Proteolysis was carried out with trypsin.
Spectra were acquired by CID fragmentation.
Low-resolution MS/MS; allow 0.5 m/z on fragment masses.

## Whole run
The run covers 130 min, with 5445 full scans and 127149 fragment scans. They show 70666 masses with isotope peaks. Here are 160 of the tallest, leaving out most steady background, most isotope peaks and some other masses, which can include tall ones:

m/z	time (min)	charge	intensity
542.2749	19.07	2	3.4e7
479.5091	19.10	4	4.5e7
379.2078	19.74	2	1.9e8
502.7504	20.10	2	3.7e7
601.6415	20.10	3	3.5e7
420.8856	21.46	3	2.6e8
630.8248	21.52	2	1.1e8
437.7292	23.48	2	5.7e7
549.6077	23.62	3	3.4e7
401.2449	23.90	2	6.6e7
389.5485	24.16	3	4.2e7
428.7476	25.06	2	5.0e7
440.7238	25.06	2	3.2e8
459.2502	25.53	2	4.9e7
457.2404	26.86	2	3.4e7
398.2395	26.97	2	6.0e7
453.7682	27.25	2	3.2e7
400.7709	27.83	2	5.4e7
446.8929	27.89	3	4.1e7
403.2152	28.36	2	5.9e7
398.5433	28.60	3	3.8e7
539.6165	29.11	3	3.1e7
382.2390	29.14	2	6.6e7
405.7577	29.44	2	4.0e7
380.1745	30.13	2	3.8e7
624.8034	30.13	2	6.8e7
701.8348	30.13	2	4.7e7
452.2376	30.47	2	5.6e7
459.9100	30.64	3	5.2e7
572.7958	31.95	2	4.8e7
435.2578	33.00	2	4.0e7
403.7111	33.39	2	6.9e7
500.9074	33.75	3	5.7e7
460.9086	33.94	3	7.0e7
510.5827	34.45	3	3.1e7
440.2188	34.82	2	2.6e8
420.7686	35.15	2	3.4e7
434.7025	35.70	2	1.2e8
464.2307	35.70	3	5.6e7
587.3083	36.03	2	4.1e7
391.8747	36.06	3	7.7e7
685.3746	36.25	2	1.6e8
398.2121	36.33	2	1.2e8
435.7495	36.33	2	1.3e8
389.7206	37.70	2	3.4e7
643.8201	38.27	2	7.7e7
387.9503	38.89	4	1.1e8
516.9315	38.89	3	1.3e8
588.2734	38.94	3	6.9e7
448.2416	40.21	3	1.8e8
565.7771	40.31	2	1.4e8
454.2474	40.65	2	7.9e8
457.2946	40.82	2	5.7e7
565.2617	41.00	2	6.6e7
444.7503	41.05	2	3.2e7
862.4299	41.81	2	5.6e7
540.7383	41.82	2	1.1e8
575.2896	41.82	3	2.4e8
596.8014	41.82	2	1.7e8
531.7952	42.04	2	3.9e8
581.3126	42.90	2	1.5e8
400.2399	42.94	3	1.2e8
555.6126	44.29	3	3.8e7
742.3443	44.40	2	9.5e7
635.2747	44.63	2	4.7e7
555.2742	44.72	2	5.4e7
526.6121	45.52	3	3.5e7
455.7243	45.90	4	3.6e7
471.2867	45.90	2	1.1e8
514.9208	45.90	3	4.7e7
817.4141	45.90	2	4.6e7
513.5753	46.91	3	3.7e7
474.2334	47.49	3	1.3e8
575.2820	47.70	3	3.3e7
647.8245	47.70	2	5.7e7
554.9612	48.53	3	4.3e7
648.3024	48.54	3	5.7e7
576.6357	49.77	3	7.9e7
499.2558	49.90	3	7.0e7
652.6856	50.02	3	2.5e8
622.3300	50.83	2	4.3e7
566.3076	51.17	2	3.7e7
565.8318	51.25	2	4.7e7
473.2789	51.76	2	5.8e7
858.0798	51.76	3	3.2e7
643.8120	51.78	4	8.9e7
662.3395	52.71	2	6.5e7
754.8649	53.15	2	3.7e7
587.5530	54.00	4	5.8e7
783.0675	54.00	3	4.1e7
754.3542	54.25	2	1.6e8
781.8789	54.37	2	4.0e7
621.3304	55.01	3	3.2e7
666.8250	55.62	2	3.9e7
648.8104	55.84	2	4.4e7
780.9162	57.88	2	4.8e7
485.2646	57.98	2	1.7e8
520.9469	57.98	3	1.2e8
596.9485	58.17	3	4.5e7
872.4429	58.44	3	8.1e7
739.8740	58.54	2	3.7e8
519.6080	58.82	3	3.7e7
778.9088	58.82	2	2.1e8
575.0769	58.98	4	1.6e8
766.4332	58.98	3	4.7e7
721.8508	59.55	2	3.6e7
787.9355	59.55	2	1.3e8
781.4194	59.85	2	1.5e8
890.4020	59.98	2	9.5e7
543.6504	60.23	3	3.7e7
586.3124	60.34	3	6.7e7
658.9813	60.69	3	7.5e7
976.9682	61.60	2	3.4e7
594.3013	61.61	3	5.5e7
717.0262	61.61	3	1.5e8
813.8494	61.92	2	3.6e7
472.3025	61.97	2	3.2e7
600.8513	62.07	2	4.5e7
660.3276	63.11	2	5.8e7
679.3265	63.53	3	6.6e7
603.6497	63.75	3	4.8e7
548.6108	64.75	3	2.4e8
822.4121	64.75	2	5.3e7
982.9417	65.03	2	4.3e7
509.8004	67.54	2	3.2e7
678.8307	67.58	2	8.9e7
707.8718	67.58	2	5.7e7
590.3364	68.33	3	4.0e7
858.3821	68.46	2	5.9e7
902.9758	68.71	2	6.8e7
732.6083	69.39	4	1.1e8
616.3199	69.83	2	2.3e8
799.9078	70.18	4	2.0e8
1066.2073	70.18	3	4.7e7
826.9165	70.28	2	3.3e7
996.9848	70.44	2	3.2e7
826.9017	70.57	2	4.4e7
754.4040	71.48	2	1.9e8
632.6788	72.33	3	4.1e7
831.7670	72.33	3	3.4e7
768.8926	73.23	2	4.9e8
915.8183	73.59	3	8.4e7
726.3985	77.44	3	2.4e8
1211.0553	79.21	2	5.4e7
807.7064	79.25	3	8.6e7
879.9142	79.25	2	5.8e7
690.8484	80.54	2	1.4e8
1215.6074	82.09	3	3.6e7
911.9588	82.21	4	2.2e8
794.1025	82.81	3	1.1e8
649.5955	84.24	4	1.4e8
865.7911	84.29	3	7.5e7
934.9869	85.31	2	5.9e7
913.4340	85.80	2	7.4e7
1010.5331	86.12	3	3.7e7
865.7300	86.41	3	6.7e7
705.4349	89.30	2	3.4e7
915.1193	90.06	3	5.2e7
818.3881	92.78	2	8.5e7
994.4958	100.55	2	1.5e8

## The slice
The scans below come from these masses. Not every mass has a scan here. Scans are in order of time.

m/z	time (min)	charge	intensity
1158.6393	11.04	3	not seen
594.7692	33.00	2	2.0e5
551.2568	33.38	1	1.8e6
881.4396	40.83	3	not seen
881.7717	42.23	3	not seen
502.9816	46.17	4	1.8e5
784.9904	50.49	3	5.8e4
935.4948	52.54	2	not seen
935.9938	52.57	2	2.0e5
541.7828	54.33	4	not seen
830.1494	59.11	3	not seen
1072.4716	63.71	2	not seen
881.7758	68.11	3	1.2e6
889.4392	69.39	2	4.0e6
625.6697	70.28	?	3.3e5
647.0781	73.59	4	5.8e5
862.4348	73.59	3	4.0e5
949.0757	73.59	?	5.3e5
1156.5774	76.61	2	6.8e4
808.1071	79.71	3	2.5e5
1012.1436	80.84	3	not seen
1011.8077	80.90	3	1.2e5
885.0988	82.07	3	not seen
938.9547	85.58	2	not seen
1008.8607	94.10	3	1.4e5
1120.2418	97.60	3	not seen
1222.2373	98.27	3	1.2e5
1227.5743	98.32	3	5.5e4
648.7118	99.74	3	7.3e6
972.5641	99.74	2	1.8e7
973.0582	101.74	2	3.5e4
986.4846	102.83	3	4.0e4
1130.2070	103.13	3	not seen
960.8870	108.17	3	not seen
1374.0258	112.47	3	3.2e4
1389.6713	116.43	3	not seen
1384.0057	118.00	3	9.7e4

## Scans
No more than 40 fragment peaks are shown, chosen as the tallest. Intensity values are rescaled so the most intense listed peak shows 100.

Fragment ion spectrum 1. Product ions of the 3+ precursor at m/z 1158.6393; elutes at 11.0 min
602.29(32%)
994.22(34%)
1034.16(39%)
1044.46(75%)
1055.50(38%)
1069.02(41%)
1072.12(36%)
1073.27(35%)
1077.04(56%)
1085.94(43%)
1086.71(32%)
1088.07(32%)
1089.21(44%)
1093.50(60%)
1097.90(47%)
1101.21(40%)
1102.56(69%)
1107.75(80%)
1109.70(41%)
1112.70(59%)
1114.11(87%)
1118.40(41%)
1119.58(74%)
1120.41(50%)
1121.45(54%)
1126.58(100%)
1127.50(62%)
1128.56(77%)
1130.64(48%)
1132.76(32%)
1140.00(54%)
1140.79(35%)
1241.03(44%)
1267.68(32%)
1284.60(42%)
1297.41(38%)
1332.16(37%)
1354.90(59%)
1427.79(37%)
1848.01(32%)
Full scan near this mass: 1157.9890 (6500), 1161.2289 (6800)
Matched peaks: no ion series assigned
Leading candidate: unknown

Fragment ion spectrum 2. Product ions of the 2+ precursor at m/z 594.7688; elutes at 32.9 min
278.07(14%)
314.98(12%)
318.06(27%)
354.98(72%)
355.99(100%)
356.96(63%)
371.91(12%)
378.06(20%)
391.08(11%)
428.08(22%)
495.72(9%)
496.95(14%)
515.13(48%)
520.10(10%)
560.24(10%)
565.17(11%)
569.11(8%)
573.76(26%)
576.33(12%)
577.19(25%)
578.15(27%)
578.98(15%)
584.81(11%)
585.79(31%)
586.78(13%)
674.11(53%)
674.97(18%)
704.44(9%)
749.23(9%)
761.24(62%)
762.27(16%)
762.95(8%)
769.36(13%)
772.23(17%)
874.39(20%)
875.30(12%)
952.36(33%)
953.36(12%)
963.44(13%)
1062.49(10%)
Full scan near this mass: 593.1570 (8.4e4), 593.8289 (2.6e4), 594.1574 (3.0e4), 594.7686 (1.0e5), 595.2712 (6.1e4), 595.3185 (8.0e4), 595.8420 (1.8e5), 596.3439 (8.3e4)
Matched peaks: {"278.07": "y2", "577.19": "y5", "674.11": "y6", "761.24": "y7", "874.39": "y8", "314.98": "b4", "428.08": "b5", "515.13": "b6", "560.24": "y5-NH3", "585.79": "precursor-H2O^2", "674.97": "y6 iso1", "762.27": "y7 iso1", "875.30": "y8 iso1"}
Leading candidate: DGAALSPSPDCR, fairly confident, 90%

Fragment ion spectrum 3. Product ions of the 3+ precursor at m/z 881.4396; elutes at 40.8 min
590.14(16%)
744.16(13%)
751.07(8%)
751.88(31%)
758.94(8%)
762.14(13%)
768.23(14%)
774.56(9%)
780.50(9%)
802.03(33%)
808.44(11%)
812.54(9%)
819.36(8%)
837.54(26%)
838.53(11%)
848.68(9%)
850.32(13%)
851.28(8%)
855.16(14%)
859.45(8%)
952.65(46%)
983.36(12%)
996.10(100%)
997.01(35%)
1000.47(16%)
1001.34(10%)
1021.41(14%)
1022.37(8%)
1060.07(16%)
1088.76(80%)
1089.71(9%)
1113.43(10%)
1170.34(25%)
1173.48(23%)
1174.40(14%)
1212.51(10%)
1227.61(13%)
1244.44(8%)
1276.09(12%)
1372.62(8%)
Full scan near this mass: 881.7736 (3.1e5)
Matched peaks: {"1021.41": "y9", "751.88": "y14^2", "802.03": "y15^2", "837.54": "y16^2", "952.65": "y18^2", "996.10": "y19^2", "1060.07": "y20^2", "1088.76": "y21^2", "1227.61": "y23^2", "850.32": "b8-H2O", "1113.43": "a11", "1170.34": "y22^2 or b23^2", "851.28": "b8-H2O iso1"}
Leading candidate: TSDYGQSETATPALAQPQPAKPVER, fairly confident, 90%

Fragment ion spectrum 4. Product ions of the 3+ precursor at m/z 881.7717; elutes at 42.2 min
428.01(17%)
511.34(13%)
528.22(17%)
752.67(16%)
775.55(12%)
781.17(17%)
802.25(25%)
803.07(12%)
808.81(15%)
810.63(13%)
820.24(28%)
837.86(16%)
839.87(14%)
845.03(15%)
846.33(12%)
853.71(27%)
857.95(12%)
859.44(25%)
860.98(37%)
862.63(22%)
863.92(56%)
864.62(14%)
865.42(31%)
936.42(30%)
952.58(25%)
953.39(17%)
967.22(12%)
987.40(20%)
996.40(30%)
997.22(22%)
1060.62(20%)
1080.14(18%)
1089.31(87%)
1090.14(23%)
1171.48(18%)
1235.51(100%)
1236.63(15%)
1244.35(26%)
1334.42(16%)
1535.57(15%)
Matched peaks: {"511.34": "y9^2", "802.25": "y15^2", "837.86": "y16^2", "996.40": "y19^2", "1060.62": "y20^2", "1089.31": "y21^2", "1235.51": "b24^2", "1080.14": "y21-H2O^2"}
Leading candidate: TSDYGQSETATPALAQ(deam)PQPAKPVER, doubtful, 30%; else TSDYGQSETATPALAQPQPAKPVER at M+1, doubtful, 10%; else TSDYGQ(deam)SETATPALAQPQPAKPVER, doubtful, 10%; else TSDYGQSETATPALAQPQ(deam)PAKPVER, doubtful, 5%; else other, tentative, 45%

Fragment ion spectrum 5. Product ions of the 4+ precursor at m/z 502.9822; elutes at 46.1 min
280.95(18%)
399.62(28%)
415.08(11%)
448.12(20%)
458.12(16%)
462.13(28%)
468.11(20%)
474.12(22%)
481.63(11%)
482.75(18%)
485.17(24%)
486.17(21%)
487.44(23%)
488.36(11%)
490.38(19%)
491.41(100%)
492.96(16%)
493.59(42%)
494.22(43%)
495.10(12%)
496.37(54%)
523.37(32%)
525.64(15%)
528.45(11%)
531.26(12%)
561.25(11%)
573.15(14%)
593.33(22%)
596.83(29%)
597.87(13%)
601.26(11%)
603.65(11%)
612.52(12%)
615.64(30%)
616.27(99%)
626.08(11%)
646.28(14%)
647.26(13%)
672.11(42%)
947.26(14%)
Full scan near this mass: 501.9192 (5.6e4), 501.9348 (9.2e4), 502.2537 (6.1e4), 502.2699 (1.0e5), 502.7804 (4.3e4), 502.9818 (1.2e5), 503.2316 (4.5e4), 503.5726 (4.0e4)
Matched peaks: {"415.08": "y3", "672.11": "y5", "523.37": "y8^2", "616.27": "y15^3", "280.95": "b5^2", "482.75": "b8^2", "531.26": "b9^2", "603.65": "y9^2 or b10-H2O^2"}
Leading candidate: YGNKPEDC(cam)PYLWAHMK, confident, 99%

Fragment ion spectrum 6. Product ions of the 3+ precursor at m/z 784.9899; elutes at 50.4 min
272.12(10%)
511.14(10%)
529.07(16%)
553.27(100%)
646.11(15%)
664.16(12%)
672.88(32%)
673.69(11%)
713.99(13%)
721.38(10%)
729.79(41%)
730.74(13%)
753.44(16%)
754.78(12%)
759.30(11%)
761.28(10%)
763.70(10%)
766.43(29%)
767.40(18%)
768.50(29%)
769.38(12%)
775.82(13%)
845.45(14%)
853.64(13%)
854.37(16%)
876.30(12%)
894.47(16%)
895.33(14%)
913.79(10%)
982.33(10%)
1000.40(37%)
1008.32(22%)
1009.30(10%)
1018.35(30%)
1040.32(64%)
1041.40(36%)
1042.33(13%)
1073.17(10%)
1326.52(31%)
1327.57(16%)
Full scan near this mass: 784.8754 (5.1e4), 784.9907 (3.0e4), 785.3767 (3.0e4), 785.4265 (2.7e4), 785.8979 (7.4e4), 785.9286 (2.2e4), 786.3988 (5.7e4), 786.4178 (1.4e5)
Matched peaks: {"272.12": "y2", "672.88": "y11^2", "729.79": "y12^2", "853.64": "y14^2", "646.11": "b6", "894.47": "b8", "1008.32": "b9", "553.27": "b10^2", "876.30": "b8-H2O", "1009.30": "b9 iso1"}
Leading candidate: VSVC(cam)AETFNPDEEEEDNDPR at M+1, tentative, 55%; else other, tentative, 45%

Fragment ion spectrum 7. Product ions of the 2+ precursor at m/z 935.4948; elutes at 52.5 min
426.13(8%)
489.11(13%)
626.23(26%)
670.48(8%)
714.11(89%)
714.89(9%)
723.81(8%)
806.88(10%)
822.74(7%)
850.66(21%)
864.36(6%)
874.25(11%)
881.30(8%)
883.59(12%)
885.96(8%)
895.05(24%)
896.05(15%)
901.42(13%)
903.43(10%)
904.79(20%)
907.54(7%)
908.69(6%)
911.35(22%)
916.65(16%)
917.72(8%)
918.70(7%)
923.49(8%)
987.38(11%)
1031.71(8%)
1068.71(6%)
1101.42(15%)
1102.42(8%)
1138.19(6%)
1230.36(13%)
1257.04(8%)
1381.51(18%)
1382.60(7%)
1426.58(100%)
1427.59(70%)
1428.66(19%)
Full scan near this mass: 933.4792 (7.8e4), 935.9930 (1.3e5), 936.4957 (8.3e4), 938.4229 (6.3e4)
Matched peaks: {"489.11": "y5", "626.23": "y6", "987.38": "y9", "1101.42": "y10", "1230.36": "y11", "1426.58": "y13", "714.11": "y13^2", "806.88": "y15^2", "885.96": "y17^2", "1381.51": "b13", "426.13": "b5-H2O", "1102.42": "y10 iso1", "1382.60": "b13 iso1", "1427.59": "y13 iso1"}
Leading candidate: VASSVPVENFTIHGGLSR, confident, 99%

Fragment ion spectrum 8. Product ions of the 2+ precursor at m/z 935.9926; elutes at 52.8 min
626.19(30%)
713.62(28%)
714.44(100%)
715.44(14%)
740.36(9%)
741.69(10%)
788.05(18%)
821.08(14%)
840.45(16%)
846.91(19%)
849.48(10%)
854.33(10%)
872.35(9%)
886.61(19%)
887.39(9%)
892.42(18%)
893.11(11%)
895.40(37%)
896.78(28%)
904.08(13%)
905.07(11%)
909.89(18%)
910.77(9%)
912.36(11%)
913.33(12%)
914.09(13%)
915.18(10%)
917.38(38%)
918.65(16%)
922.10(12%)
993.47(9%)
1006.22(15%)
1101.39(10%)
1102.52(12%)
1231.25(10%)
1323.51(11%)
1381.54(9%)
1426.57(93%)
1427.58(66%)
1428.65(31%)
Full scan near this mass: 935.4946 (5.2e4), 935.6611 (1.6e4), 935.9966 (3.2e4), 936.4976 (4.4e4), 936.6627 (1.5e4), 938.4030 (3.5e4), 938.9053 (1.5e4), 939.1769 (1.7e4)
Matched peaks: {"626.19": "y6", "840.45": "y8", "1102.52": "y10", "714.44": "y13^2", "886.61": "y17^2"}
Leading candidate: VASSVPVEN(deam)FTIHGGLSR, doubtful, 25%; else VASSVPVENFTIHGGLSR at M+1, doubtful, 20%; else other, tentative, 55%
Deamidation and a 13C precursor both add about 1 Da.

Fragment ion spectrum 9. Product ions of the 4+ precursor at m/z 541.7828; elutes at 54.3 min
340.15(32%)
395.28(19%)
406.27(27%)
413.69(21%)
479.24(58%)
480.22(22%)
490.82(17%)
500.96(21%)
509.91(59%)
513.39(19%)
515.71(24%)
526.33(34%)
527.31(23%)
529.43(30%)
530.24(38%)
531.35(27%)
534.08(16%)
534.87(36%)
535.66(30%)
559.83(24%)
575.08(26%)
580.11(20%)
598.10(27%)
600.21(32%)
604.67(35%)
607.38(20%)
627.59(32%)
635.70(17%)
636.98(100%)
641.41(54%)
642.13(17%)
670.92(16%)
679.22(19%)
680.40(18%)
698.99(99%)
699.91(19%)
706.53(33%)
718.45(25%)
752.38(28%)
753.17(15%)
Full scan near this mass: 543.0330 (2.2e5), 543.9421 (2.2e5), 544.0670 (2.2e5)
Matched peaks: {"530.24": "y5", "718.45": "y7", "395.28": "y8^2", "490.82": "b10^2", "604.67": "b13^2", "752.38": "b17^2"}
Leading candidate: GGLHTVAVMNVGAPAAGMNAAVR, fairly confident, 90%

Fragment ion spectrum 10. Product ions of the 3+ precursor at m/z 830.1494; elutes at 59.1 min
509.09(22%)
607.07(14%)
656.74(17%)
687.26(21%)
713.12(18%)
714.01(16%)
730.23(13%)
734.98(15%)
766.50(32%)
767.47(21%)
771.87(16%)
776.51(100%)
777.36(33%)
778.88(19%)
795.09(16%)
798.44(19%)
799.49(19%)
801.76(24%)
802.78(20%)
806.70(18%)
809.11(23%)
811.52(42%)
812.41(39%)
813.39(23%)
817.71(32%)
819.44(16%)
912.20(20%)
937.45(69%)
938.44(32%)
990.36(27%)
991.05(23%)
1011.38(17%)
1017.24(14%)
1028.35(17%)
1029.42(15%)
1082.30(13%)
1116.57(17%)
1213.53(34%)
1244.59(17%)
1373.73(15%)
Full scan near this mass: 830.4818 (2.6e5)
Matched peaks: {"819.44": "y7", "1116.57": "y10", "776.51": "y14^2", "937.45": "b9", "687.26": "b13^2", "730.23": "b14^2", "778.88": "b15^2", "990.36": "b19^2", "1244.59": "y11 or b12", "938.44": "b9 iso1"}
Leading candidate: RPIPISTTAPPIQSPLPVIPHQ(deam)K, tentative, 55%; else other, tentative, 45%

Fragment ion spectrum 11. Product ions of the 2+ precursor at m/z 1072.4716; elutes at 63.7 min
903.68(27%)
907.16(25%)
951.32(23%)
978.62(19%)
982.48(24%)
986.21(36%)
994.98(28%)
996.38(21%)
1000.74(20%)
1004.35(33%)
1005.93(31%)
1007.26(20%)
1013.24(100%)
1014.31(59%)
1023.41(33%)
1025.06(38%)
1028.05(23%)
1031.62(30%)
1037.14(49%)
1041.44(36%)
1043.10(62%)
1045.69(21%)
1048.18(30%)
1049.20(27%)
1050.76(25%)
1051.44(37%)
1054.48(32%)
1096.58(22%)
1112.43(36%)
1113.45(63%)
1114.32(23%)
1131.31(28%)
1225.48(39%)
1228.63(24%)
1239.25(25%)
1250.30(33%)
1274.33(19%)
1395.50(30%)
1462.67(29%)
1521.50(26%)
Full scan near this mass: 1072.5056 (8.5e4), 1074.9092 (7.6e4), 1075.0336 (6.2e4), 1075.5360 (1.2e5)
Matched peaks: {"1013.24": "y9", "1112.43": "y10", "1225.48": "y11", "1131.31": "b10", "1113.45": "b10-H2O", "1521.50": "b14-H2O", "1014.31": "y9 iso1", "1114.32": "b10-H2O iso1"}
Leading candidate: MTVNESEQLVSCSMDDTVR, leaning, 80%; else other, doubtful, 20%

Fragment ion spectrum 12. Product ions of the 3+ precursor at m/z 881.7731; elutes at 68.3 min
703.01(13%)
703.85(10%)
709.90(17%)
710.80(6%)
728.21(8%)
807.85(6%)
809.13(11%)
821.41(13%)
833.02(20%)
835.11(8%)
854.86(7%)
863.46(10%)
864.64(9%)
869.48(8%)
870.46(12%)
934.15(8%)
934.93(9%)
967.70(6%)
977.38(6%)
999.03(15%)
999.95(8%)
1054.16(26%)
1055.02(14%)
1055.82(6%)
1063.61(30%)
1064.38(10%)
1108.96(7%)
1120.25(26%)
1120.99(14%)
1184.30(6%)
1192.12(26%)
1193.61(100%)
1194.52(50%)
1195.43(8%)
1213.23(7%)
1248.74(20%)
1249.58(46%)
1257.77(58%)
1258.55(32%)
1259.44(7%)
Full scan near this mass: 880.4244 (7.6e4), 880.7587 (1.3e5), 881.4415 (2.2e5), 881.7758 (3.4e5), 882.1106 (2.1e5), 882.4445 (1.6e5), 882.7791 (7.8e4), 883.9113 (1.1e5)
Matched peaks: {"821.41": "y13^2", "934.93": "y15^2", "1120.25": "y18^2", "1193.61": "y19^2", "1257.77": "y20^2", "1192.12": "b19^2", "863.46": "y7-NH3", "870.46": "b7-H2O", "1054.16": "b17-H2O^2", "833.02": "b20^3 or y20-H2O^3", "999.03": "y16^2 or b16^2", "1248.74": "b20^2 or y20-H2O^2"}
Leading candidate: KQFLEELLTTQC(cam)DRFSQEEIK at M+1, fairly confident, 90%

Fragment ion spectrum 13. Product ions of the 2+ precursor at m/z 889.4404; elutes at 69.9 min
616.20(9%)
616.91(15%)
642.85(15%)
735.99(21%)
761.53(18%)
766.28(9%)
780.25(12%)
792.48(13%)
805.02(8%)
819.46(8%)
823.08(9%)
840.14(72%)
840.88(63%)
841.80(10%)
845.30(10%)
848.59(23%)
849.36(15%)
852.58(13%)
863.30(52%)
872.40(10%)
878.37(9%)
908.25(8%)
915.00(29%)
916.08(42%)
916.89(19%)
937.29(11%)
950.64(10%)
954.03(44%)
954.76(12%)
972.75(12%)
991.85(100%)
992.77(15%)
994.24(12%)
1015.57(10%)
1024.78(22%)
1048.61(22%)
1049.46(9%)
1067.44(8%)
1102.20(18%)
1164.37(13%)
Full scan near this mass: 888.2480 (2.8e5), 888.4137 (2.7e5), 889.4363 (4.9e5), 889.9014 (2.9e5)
Matched peaks: no ion series assigned
Leading candidate: unknown

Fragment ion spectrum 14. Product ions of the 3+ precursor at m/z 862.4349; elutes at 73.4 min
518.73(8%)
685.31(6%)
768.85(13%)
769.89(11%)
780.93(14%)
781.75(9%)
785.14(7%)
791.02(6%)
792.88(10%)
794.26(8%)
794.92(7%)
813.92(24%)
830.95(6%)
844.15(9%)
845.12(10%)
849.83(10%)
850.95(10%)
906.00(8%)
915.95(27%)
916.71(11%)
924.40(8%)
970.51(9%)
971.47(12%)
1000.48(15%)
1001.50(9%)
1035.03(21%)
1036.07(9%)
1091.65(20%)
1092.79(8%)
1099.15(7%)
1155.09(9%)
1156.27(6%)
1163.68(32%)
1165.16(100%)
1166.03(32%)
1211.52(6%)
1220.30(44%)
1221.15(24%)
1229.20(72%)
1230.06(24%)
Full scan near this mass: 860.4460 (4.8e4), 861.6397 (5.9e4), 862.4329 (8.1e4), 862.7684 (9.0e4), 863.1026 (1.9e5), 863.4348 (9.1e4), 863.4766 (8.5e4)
Matched peaks: {"518.73": "y8^2", "792.88": "y13^2", "849.83": "y14^2", "906.00": "y15^2", "1091.65": "y18^2", "1165.16": "y19^2", "1229.20": "y20^2", "1099.15": "b18^2", "1163.68": "b19^2", "1220.30": "b20^2", "813.92": "b20^3 or y20-H2O^3", "970.51": "y16^2 or b16^2"}
Leading candidate: KQFLEELLTTQCDRFSQEEIK, confident, 99%

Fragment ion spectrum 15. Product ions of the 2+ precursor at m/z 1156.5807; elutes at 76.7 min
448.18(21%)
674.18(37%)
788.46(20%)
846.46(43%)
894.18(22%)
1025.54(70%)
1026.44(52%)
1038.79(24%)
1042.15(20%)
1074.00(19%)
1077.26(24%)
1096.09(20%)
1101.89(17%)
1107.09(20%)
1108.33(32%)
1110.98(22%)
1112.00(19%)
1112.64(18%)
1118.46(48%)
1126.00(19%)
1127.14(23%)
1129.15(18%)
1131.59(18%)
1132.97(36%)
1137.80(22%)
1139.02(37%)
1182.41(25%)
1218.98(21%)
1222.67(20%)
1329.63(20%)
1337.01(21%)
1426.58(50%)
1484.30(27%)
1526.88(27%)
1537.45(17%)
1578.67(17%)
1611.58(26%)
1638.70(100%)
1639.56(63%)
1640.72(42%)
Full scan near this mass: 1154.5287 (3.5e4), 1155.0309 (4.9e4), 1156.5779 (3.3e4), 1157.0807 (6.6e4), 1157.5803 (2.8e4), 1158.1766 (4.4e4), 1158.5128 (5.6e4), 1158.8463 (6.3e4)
Matched peaks: {"448.18": "y4", "674.18": "y6", "846.46": "y14^2", "1182.41": "b10", "1426.58": "b12", "1638.70": "b14", "1074.00": "y19-H2O^2", "1025.54": "a9", "1639.56": "b14 iso1"}
Leading candidate: FSIASDYRLEEDVLPEMGIK, tentative, 60%; else other, tentative, 40%

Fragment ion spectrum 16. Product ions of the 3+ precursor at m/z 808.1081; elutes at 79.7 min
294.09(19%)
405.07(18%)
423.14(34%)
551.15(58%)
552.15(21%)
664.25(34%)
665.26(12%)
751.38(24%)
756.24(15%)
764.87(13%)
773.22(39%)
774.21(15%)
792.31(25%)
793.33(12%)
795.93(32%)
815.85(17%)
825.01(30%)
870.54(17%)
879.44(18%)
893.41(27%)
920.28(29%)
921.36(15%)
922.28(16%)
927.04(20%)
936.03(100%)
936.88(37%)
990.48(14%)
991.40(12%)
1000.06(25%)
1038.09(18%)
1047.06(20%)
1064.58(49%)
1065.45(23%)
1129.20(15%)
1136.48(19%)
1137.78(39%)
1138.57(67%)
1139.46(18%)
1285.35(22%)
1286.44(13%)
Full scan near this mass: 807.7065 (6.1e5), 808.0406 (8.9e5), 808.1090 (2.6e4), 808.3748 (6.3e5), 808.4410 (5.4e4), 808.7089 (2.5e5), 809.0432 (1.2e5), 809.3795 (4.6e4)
Matched peaks: {"1138.57": "y11", "764.87": "y15^2", "920.28": "y19^2", "751.38": "y23^3", "825.01": "b18^2", "815.85": "b18-H2O^2", "1139.46": "y11 iso1"}
Leading candidate: GIQGMPGVPGVSGFPGLPGRPGFIK, fairly confident, 85%; else other, doubtful, 15%

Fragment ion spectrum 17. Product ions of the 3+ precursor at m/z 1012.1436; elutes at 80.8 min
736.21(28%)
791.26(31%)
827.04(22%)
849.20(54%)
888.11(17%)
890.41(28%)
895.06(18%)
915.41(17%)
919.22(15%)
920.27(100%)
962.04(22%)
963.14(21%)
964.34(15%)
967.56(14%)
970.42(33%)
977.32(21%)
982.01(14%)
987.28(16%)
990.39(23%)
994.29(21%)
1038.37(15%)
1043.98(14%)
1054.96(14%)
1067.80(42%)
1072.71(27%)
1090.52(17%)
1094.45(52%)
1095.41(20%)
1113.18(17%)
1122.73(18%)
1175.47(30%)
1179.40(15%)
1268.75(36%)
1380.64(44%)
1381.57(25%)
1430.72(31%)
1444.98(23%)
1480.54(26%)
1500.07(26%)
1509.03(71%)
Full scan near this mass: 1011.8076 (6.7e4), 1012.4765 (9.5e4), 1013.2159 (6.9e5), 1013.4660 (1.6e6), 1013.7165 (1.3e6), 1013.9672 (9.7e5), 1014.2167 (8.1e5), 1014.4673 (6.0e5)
Matched peaks: {"791.26": "y6", "890.41": "y7", "1094.45": "y9", "977.32": "b8", "970.42": "b16^2", "1072.71": "b18^2", "1179.40": "b20^2", "1113.18": "b19-H2O^2", "1095.41": "y9 iso1"}
Leading candidate: LWYTVDKAPDAWDYSQGFVNEEMIR at M+1, doubtful, 25%; else other, leaning, 75%

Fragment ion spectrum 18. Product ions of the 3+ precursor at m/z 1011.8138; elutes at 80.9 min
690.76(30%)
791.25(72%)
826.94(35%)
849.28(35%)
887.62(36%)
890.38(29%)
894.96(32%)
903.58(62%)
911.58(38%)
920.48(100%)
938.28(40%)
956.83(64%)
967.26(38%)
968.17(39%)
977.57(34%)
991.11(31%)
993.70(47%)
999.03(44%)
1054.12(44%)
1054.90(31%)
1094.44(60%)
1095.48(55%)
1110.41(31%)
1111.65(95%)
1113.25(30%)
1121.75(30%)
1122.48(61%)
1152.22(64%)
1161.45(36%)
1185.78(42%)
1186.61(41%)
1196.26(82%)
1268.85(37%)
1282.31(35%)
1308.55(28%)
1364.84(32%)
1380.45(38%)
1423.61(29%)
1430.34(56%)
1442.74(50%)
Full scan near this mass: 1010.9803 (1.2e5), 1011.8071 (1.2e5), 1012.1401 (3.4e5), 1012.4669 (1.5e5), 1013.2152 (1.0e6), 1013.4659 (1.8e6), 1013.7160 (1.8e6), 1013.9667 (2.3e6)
Matched peaks: {"791.25": "y6", "890.38": "y7", "1094.44": "y9", "887.62": "y14^2", "977.57": "b8", "999.03": "b17^2", "1122.48": "b19^2", "1308.55": "b22^2", "1430.34": "b24^2"}
Leading candidate: LWYTVDKAPDAWDYSQGFVNEEMIR, fairly confident, 90%

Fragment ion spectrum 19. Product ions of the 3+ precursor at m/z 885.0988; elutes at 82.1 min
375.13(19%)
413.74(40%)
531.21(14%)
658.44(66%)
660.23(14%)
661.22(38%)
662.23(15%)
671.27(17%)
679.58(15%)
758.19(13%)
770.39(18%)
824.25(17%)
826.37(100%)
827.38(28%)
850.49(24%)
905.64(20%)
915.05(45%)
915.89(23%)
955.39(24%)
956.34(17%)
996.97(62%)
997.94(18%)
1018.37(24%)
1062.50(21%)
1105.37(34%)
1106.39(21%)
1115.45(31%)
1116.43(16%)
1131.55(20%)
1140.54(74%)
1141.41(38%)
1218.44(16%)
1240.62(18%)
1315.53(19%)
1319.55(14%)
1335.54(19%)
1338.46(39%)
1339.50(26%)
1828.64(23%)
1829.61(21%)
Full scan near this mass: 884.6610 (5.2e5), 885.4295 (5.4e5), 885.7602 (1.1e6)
Matched peaks: {"671.27": "y6", "1018.37": "y9", "1105.37": "y10", "1218.44": "y11", "1315.53": "y12", "658.44": "y12^2", "915.05": "y16^2", "996.97": "y17^2", "661.22": "b5", "824.25": "b6", "1338.46": "b10", "662.23": "b5 iso1", "1106.39": "y10 iso1", "1339.50": "b10 iso1"}
Leading candidate: YVWLVYEQEQPLSCDEPILSNK, fairly confident, 90%

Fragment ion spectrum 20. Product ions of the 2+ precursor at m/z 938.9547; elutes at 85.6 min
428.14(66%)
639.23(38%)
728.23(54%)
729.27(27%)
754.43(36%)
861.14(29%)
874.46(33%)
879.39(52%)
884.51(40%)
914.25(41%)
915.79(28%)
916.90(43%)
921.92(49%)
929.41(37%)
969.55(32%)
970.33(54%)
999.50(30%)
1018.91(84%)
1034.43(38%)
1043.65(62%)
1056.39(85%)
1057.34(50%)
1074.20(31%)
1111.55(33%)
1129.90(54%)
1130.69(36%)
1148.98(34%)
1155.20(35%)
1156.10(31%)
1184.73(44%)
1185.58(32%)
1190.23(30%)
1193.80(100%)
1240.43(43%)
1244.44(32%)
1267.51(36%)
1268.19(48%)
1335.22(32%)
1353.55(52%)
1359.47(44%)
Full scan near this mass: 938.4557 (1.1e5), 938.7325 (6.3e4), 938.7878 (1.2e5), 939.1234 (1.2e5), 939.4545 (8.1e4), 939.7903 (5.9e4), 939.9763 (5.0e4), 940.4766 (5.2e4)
Matched peaks: {"639.23": "y5", "1244.44": "y10", "1359.47": "y11"}
Leading candidate: LFAWDNFNMVTYDIK, fairly confident, 90%

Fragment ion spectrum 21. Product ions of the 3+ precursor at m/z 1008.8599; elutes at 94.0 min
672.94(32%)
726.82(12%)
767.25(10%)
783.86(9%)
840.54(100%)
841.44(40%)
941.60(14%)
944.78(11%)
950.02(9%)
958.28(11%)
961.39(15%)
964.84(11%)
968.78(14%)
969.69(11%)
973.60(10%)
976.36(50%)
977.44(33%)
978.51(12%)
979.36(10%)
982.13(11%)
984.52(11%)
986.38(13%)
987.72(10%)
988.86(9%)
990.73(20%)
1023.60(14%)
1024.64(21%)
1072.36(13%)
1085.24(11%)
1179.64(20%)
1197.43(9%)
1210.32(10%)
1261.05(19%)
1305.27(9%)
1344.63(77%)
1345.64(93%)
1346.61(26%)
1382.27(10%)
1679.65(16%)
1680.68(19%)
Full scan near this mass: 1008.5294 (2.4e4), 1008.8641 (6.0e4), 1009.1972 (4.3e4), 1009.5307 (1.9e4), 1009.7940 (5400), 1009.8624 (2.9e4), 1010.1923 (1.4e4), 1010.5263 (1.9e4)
Matched peaks: {"976.36": "y8", "1344.63": "y12", "672.94": "y12^2", "1210.32": "b11", "726.82": "b13^2", "783.86": "b14^2", "1679.65": "b15", "840.54": "b15^2", "1024.64": "b19^2", "1261.05": "b23^2", "977.44": "y8 iso1", "1680.68": "b15 iso1"}
Leading candidate: HLEGLSEEAIMELNLPTGIPIVYELDK at M+1, tentative, 45%; else HLEGLSEEAIMELN(deam)LPTGIPIVYELDK, doubtful, 10%; else other, tentative, 45%
Deamidation and a 13C precursor both add about 1 Da.

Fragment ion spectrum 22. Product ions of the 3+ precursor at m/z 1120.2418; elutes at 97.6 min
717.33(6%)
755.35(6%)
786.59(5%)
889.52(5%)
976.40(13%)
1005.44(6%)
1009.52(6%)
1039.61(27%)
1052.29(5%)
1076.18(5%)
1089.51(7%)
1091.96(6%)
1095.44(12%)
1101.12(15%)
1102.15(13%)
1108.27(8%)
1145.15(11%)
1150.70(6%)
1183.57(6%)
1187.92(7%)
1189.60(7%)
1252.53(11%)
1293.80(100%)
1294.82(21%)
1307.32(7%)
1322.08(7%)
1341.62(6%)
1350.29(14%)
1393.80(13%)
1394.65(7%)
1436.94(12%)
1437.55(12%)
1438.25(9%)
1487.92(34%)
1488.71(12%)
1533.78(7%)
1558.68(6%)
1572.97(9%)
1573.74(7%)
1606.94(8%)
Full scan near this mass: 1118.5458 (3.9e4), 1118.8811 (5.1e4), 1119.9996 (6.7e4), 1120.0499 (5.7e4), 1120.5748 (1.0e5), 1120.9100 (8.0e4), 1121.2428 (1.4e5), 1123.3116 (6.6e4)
Matched peaks: {"717.33": "y6", "889.52": "y8", "976.40": "y9", "1089.51": "y10", "1187.92": "y21^2", "1293.80": "y23^2", "1350.29": "y24^2", "1393.80": "y25^2", "1437.55": "y26^2", "1487.92": "y27^2", "1572.97": "y29^2", "1606.94": "b30^2", "755.35": "b8-H2O", "1533.78": "b29-H2O^2"}
Leading candidate: LTGLTSSIPDMILGHLFSQEELSGN(deam)SELIQK, leaning, 70%; else LTGLTSSIPDMILGHLFSQEELSGNSELIQ(deam)K, doubtful, 15%; else other, doubtful, 15%
The doubt is over which residue is modified.

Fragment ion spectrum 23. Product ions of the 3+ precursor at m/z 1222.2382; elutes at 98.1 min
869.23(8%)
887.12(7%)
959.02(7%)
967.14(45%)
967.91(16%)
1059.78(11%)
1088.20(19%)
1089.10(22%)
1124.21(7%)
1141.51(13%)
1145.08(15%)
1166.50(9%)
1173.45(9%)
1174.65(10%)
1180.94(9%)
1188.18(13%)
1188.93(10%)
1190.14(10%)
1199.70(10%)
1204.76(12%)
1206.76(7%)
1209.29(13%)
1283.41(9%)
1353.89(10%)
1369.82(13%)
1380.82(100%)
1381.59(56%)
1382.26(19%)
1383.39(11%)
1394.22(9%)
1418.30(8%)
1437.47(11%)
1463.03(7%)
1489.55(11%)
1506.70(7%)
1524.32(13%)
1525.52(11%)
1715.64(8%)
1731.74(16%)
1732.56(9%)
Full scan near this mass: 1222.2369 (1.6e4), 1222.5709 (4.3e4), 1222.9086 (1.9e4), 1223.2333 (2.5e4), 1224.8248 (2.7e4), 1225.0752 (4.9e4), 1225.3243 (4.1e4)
Matched peaks: {"967.14": "y15^2", "1059.78": "y17^2", "1088.20": "y18^2", "1380.82": "y23^2", "1437.47": "y24^2", "1489.55": "b13", "1731.74": "b16", "1209.29": "y20-H2O^2", "1732.56": "b16 iso1"}
Leading candidate: SMIDNETLPVEFLGGQPLC(cam)MNQYYQILSSC(cam)R at M+1, tentative, 45%; else other, tentative, 55%

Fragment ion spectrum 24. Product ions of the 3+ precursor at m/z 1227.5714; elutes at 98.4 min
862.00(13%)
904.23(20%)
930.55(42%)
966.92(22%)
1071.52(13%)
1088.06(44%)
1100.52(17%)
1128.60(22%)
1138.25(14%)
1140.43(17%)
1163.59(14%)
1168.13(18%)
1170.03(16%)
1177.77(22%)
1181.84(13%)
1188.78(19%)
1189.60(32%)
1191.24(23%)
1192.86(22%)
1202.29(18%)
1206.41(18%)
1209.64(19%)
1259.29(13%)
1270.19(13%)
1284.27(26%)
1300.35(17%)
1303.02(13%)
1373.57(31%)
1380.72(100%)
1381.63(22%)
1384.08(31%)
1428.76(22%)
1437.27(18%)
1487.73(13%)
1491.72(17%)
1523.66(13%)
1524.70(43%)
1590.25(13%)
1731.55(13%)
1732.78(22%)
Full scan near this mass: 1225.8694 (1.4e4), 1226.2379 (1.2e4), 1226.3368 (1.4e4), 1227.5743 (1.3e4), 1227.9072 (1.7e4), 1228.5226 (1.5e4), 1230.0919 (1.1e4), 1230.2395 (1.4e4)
Matched peaks: {"1189.60": "y9", "862.00": "y13^2", "966.92": "y15^2", "1088.06": "y18^2", "1380.72": "y23^2", "1437.27": "y24^2", "1487.73": "y25^2 or b13-H2O"}
Leading candidate: SM(ox)IDNETLPVEFLGGQPLC(cam)MNQYYQILSSC(cam)R at M+1, tentative, 55%; else other, tentative, 45%

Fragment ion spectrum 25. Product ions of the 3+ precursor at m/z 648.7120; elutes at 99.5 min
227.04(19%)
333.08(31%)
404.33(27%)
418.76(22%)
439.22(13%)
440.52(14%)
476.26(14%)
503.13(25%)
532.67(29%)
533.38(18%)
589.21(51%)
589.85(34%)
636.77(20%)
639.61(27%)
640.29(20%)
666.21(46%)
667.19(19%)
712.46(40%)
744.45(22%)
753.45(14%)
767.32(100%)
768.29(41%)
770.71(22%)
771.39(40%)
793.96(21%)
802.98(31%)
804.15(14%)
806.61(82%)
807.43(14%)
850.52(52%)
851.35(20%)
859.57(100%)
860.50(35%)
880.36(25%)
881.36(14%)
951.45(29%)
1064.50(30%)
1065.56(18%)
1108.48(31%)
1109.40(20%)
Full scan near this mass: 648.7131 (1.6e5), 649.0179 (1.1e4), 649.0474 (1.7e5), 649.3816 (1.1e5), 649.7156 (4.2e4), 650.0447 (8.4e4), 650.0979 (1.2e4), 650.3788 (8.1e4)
Matched peaks: {"333.08": "y2", "503.13": "y4", "666.21": "y5", "767.32": "y6", "880.36": "y7", "1108.48": "y9", "753.45": "y13^2", "802.98": "y14^2", "859.57": "y15^2", "227.04": "b2", "439.22": "b4", "640.29": "b6", "418.76": "b8^2", "951.45": "b9", "476.26": "b9^2", "1064.50": "b10", "532.67": "b10^2", "589.21": "b11^2", "639.61": "b12^2", "771.39": "b14^2", "806.61": "b15^2", "744.45": "y13-H2O^2", "793.96": "y14-H2O^2", "712.46": "b13-H2O^2", "667.19": "y5 iso1", "768.29": "y6 iso1", "881.36": "y7 iso1", "1065.56": "b10 iso1", "1109.40": "y9 iso1"}
Leading candidate: LLIVSNPVDILTYVAWK, fairly confident, 90%; else LIIVSNPVDILTYVAWK, doubtful, 10%
The sequence fits with Ile and with Leu.

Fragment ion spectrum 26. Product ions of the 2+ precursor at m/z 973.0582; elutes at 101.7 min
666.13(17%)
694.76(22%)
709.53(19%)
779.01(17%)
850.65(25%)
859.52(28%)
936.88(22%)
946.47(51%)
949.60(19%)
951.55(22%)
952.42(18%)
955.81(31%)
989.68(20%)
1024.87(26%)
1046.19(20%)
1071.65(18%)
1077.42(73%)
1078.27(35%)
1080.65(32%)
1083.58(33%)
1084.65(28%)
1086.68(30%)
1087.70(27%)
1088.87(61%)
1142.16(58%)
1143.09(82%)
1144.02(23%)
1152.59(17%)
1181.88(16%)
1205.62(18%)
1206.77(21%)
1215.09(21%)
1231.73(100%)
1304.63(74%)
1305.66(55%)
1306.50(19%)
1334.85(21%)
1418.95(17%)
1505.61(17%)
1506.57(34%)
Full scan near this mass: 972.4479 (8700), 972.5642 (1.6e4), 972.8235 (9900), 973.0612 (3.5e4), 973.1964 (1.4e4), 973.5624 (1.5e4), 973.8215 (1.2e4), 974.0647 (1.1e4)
Matched peaks: no ion series assigned
Leading candidate: unidentified

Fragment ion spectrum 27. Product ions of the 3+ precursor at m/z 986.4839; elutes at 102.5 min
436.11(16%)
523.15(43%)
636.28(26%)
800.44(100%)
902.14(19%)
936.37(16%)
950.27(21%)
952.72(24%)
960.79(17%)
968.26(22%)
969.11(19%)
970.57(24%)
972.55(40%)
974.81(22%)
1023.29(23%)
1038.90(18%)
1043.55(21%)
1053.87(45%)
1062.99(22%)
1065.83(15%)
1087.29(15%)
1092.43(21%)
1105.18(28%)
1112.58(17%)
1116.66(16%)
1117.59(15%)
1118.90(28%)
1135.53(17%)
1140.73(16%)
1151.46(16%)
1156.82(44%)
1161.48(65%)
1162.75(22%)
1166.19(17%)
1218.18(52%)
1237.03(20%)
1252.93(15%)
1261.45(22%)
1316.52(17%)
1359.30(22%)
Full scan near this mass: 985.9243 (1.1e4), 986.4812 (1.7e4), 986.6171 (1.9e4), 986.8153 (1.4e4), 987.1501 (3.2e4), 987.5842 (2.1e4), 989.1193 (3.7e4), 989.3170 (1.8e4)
Matched peaks: {"436.11": "y3", "523.15": "y4", "636.28": "y5", "936.37": "y16^2", "1116.66": "y19^2", "1237.03": "y21^2", "972.55": "b8", "968.26": "b16^2", "1105.18": "b19^2", "1161.48": "b20^2", "1218.18": "b21^2", "1261.45": "b22^2", "902.14": "b15-H2O^2"}
Leading candidate: IQENIQVFDFQLSEEDMAAILSFNR, fairly confident, 90%

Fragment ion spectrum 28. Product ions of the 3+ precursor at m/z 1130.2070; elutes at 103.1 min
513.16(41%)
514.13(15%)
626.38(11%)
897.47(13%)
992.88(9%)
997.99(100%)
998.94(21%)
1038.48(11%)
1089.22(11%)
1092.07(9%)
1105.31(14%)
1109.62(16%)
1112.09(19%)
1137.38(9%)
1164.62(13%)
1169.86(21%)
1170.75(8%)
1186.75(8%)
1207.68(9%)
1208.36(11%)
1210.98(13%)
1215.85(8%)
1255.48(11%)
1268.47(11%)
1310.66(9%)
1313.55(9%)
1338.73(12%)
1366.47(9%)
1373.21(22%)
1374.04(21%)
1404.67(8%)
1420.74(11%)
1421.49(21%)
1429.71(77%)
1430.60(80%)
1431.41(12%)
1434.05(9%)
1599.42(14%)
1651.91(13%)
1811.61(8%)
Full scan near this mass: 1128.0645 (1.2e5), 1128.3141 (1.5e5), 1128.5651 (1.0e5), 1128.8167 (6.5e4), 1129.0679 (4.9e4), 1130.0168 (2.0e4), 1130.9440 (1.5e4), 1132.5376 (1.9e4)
Matched peaks: {"513.16": "y5", "626.38": "y6", "1430.60": "y24^2", "1255.48": "b11", "1089.22": "b18^2", "1137.38": "b19^2", "514.13": "y5 iso1"}
Leading candidate: TLSPEELEQLDC(cam)ELQEM(ox)DPENMLLPAGLR at M+2, doubtful, 35%; else VQESISDFYWYYSGKDVIDEQGQRNFSK, doubtful, 15%; else TLSPEELEQLDC(cam)ELQEMDPENM(ox)LLPAGLR at M+2, doubtful, 10%; else other, tentative, 40%

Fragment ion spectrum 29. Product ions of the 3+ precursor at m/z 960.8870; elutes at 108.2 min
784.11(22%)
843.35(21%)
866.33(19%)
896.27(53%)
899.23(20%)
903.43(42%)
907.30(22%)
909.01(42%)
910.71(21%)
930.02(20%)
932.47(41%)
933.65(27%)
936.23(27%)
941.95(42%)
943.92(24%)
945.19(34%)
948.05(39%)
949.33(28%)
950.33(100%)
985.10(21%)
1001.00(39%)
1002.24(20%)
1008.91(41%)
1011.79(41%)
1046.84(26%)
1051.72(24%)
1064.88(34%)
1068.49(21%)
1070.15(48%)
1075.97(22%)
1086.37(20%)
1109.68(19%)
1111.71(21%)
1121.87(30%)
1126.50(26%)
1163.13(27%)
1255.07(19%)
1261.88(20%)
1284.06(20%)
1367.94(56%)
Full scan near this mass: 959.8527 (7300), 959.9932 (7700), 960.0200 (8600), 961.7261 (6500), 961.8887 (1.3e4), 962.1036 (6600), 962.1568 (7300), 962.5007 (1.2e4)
Matched peaks: {"1109.68": "y10", "936.23": "b17^2", "1068.49": "b19^2", "1261.88": "b23^2", "1367.94": "b25^2"}
Leading candidate: RLILTGFPQTTLAVLFVTYCGVQLVK, doubtful, 25%; else other, leaning, 75%

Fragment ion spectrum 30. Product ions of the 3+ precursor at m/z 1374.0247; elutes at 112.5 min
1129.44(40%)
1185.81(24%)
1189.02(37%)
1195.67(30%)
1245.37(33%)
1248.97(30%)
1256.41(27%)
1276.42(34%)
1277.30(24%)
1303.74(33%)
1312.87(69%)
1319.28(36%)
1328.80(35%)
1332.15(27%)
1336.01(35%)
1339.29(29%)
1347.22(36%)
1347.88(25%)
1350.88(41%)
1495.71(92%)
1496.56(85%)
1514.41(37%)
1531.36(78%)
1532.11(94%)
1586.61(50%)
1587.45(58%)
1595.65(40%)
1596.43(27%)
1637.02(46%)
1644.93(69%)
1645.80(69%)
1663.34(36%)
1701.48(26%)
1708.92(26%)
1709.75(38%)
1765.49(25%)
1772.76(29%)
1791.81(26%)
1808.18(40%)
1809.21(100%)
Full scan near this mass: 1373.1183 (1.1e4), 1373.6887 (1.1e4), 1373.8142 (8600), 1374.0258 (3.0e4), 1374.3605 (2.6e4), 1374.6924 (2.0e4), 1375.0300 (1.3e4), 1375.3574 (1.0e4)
Matched peaks: {"1495.71": "y26^2", "1531.36": "y27^2", "1595.65": "y28^2", "1644.93": "y29^2", "1708.92": "y30^2", "1772.76": "y31^2", "1248.97": "y33^3", "1129.44": "b10", "1245.37": "b22^2"}
Leading candidate: DFLQAQQVQAPVELYSDWLTVGHVDEFMTFIPIPGK at M+1, tentative, 60%; else other, tentative, 40%

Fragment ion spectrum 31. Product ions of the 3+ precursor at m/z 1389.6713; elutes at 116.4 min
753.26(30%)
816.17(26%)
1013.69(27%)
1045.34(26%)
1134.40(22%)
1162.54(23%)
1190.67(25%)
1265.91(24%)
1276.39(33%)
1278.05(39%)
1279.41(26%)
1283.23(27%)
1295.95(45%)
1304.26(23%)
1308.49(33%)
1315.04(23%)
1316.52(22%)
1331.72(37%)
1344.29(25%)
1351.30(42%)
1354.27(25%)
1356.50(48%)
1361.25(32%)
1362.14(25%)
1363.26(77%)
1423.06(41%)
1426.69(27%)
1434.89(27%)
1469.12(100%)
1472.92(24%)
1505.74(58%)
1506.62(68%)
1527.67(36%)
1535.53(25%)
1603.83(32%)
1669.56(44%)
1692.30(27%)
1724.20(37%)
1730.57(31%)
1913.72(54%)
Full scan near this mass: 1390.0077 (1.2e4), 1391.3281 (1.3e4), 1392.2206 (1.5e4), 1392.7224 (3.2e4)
Matched peaks: no ion series assigned
Leading candidate: unknown

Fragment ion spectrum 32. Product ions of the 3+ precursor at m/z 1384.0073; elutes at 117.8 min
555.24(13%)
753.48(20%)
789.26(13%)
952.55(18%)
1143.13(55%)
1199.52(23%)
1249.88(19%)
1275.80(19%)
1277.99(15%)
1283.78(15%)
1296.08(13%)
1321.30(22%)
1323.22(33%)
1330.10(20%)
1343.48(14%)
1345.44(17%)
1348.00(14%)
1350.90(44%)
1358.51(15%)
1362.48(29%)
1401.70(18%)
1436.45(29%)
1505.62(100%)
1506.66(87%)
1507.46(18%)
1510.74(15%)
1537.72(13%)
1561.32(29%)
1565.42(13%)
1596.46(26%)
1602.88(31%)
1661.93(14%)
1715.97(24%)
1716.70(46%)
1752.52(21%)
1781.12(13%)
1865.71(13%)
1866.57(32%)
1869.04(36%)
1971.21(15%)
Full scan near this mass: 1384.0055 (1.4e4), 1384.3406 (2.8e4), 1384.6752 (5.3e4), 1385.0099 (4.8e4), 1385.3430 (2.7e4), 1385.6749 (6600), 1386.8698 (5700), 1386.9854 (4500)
Matched peaks: {"555.24": "y5", "789.26": "y7", "952.55": "y8", "1505.62": "y13", "753.48": "y13^2", "1661.93": "y15", "1143.13": "y21^2", "1199.52": "y22^2", "1277.99": "y24^2", "1343.48": "y25^2", "1436.45": "y27^2", "1602.88": "y30^2", "1596.46": "b14", "1752.52": "b16", "1865.71": "b17", "1323.22": "b25^2", "1362.48": "b26-H2O^2", "1715.97": "y32^2 or b32-H2O^2", "1506.66": "y13 iso1"}
Leading candidate: DIWFGTPEGEFVSMGVISDGNSYGVPDDLLYSFPVVIK, fairly confident, 90%

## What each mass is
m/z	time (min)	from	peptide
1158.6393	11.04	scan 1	unlabelled
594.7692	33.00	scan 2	DGAALSPSPDCR
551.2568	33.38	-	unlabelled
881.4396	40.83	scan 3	TSDYGQSETATPALAQPQPAKPVER
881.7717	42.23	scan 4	TSDYGQSETATPALAQ(deam)PQPAKPVER (only a guess)
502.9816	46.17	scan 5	YGNKPEDC(cam)PYLWAHMK
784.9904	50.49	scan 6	VSVC(cam)AETFNPDEEEEDNDPR at M+1 (uncertain)
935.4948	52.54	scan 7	VASSVPVENFTIHGGLSR
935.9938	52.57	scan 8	VASSVPVEN(deam)FTIHGGLSR (only a guess)
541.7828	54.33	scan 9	GGLHTVAVMNVGAPAAGMNAAVR
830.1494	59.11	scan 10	RPIPISTTAPPIQSPLPVIPHQ(deam)K (uncertain)
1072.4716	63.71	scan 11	MTVNESEQLVSCSMDDTVR (uncertain)
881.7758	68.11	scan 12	KQFLEELLTTQC(cam)DRFSQEEIK at M+1
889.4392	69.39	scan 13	unlabelled
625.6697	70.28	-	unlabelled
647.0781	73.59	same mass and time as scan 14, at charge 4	KQFLEELLTTQCDRFSQEEIK
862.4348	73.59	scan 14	KQFLEELLTTQCDRFSQEEIK
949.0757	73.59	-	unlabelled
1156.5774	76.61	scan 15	FSIASDYRLEEDVLPEMGIK (uncertain)
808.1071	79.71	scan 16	GIQGMPGVPGVSGFPGLPGRPGFIK
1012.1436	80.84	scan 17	LWYTVDKAPDAWDYSQGFVNEEMIR at M+1 (only a guess)
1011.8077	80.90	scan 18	LWYTVDKAPDAWDYSQGFVNEEMIR
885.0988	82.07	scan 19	YVWLVYEQEQPLSCDEPILSNK
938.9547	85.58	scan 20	LFAWDNFNMVTYDIK
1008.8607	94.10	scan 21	HLEGLSEEAIMELNLPTGIPIVYELDK at M+1 (only a guess)
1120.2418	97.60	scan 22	LTGLTSSIPDMILGHLFSQEELSGN(deam)SELIQK (site uncertain)
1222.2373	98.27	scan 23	SMIDNETLPVEFLGGQPLC(cam)MNQYYQILSSC(cam)R at M+1 (only a guess)
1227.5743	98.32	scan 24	SM(ox)IDNETLPVEFLGGQPLC(cam)MNQYYQILSSC(cam)R at M+1 (uncertain)
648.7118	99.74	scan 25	LLIVSNPVDILTYVAWK
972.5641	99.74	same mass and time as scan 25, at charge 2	LLIVSNPVDILTYVAWK
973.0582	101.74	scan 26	unlabelled
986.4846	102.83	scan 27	IQENIQVFDFQLSEEDMAAILSFNR
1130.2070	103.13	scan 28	TLSPEELEQLDC(cam)ELQEM(ox)DPENMLLPAGLR at M+2 (only a guess)
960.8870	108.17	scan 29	RLILTGFPQTTLAVLFVTYCGVQLVK (only a guess)
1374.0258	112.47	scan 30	DFLQAQQVQAPVELYSDWLTVGHVDEFMTFIPIPGK at M+1 (uncertain)
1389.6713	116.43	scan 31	unlabelled
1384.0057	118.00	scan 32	DIWFGTPEGEFVSMGVISDGNSYGVPDDLLYSFPVVIK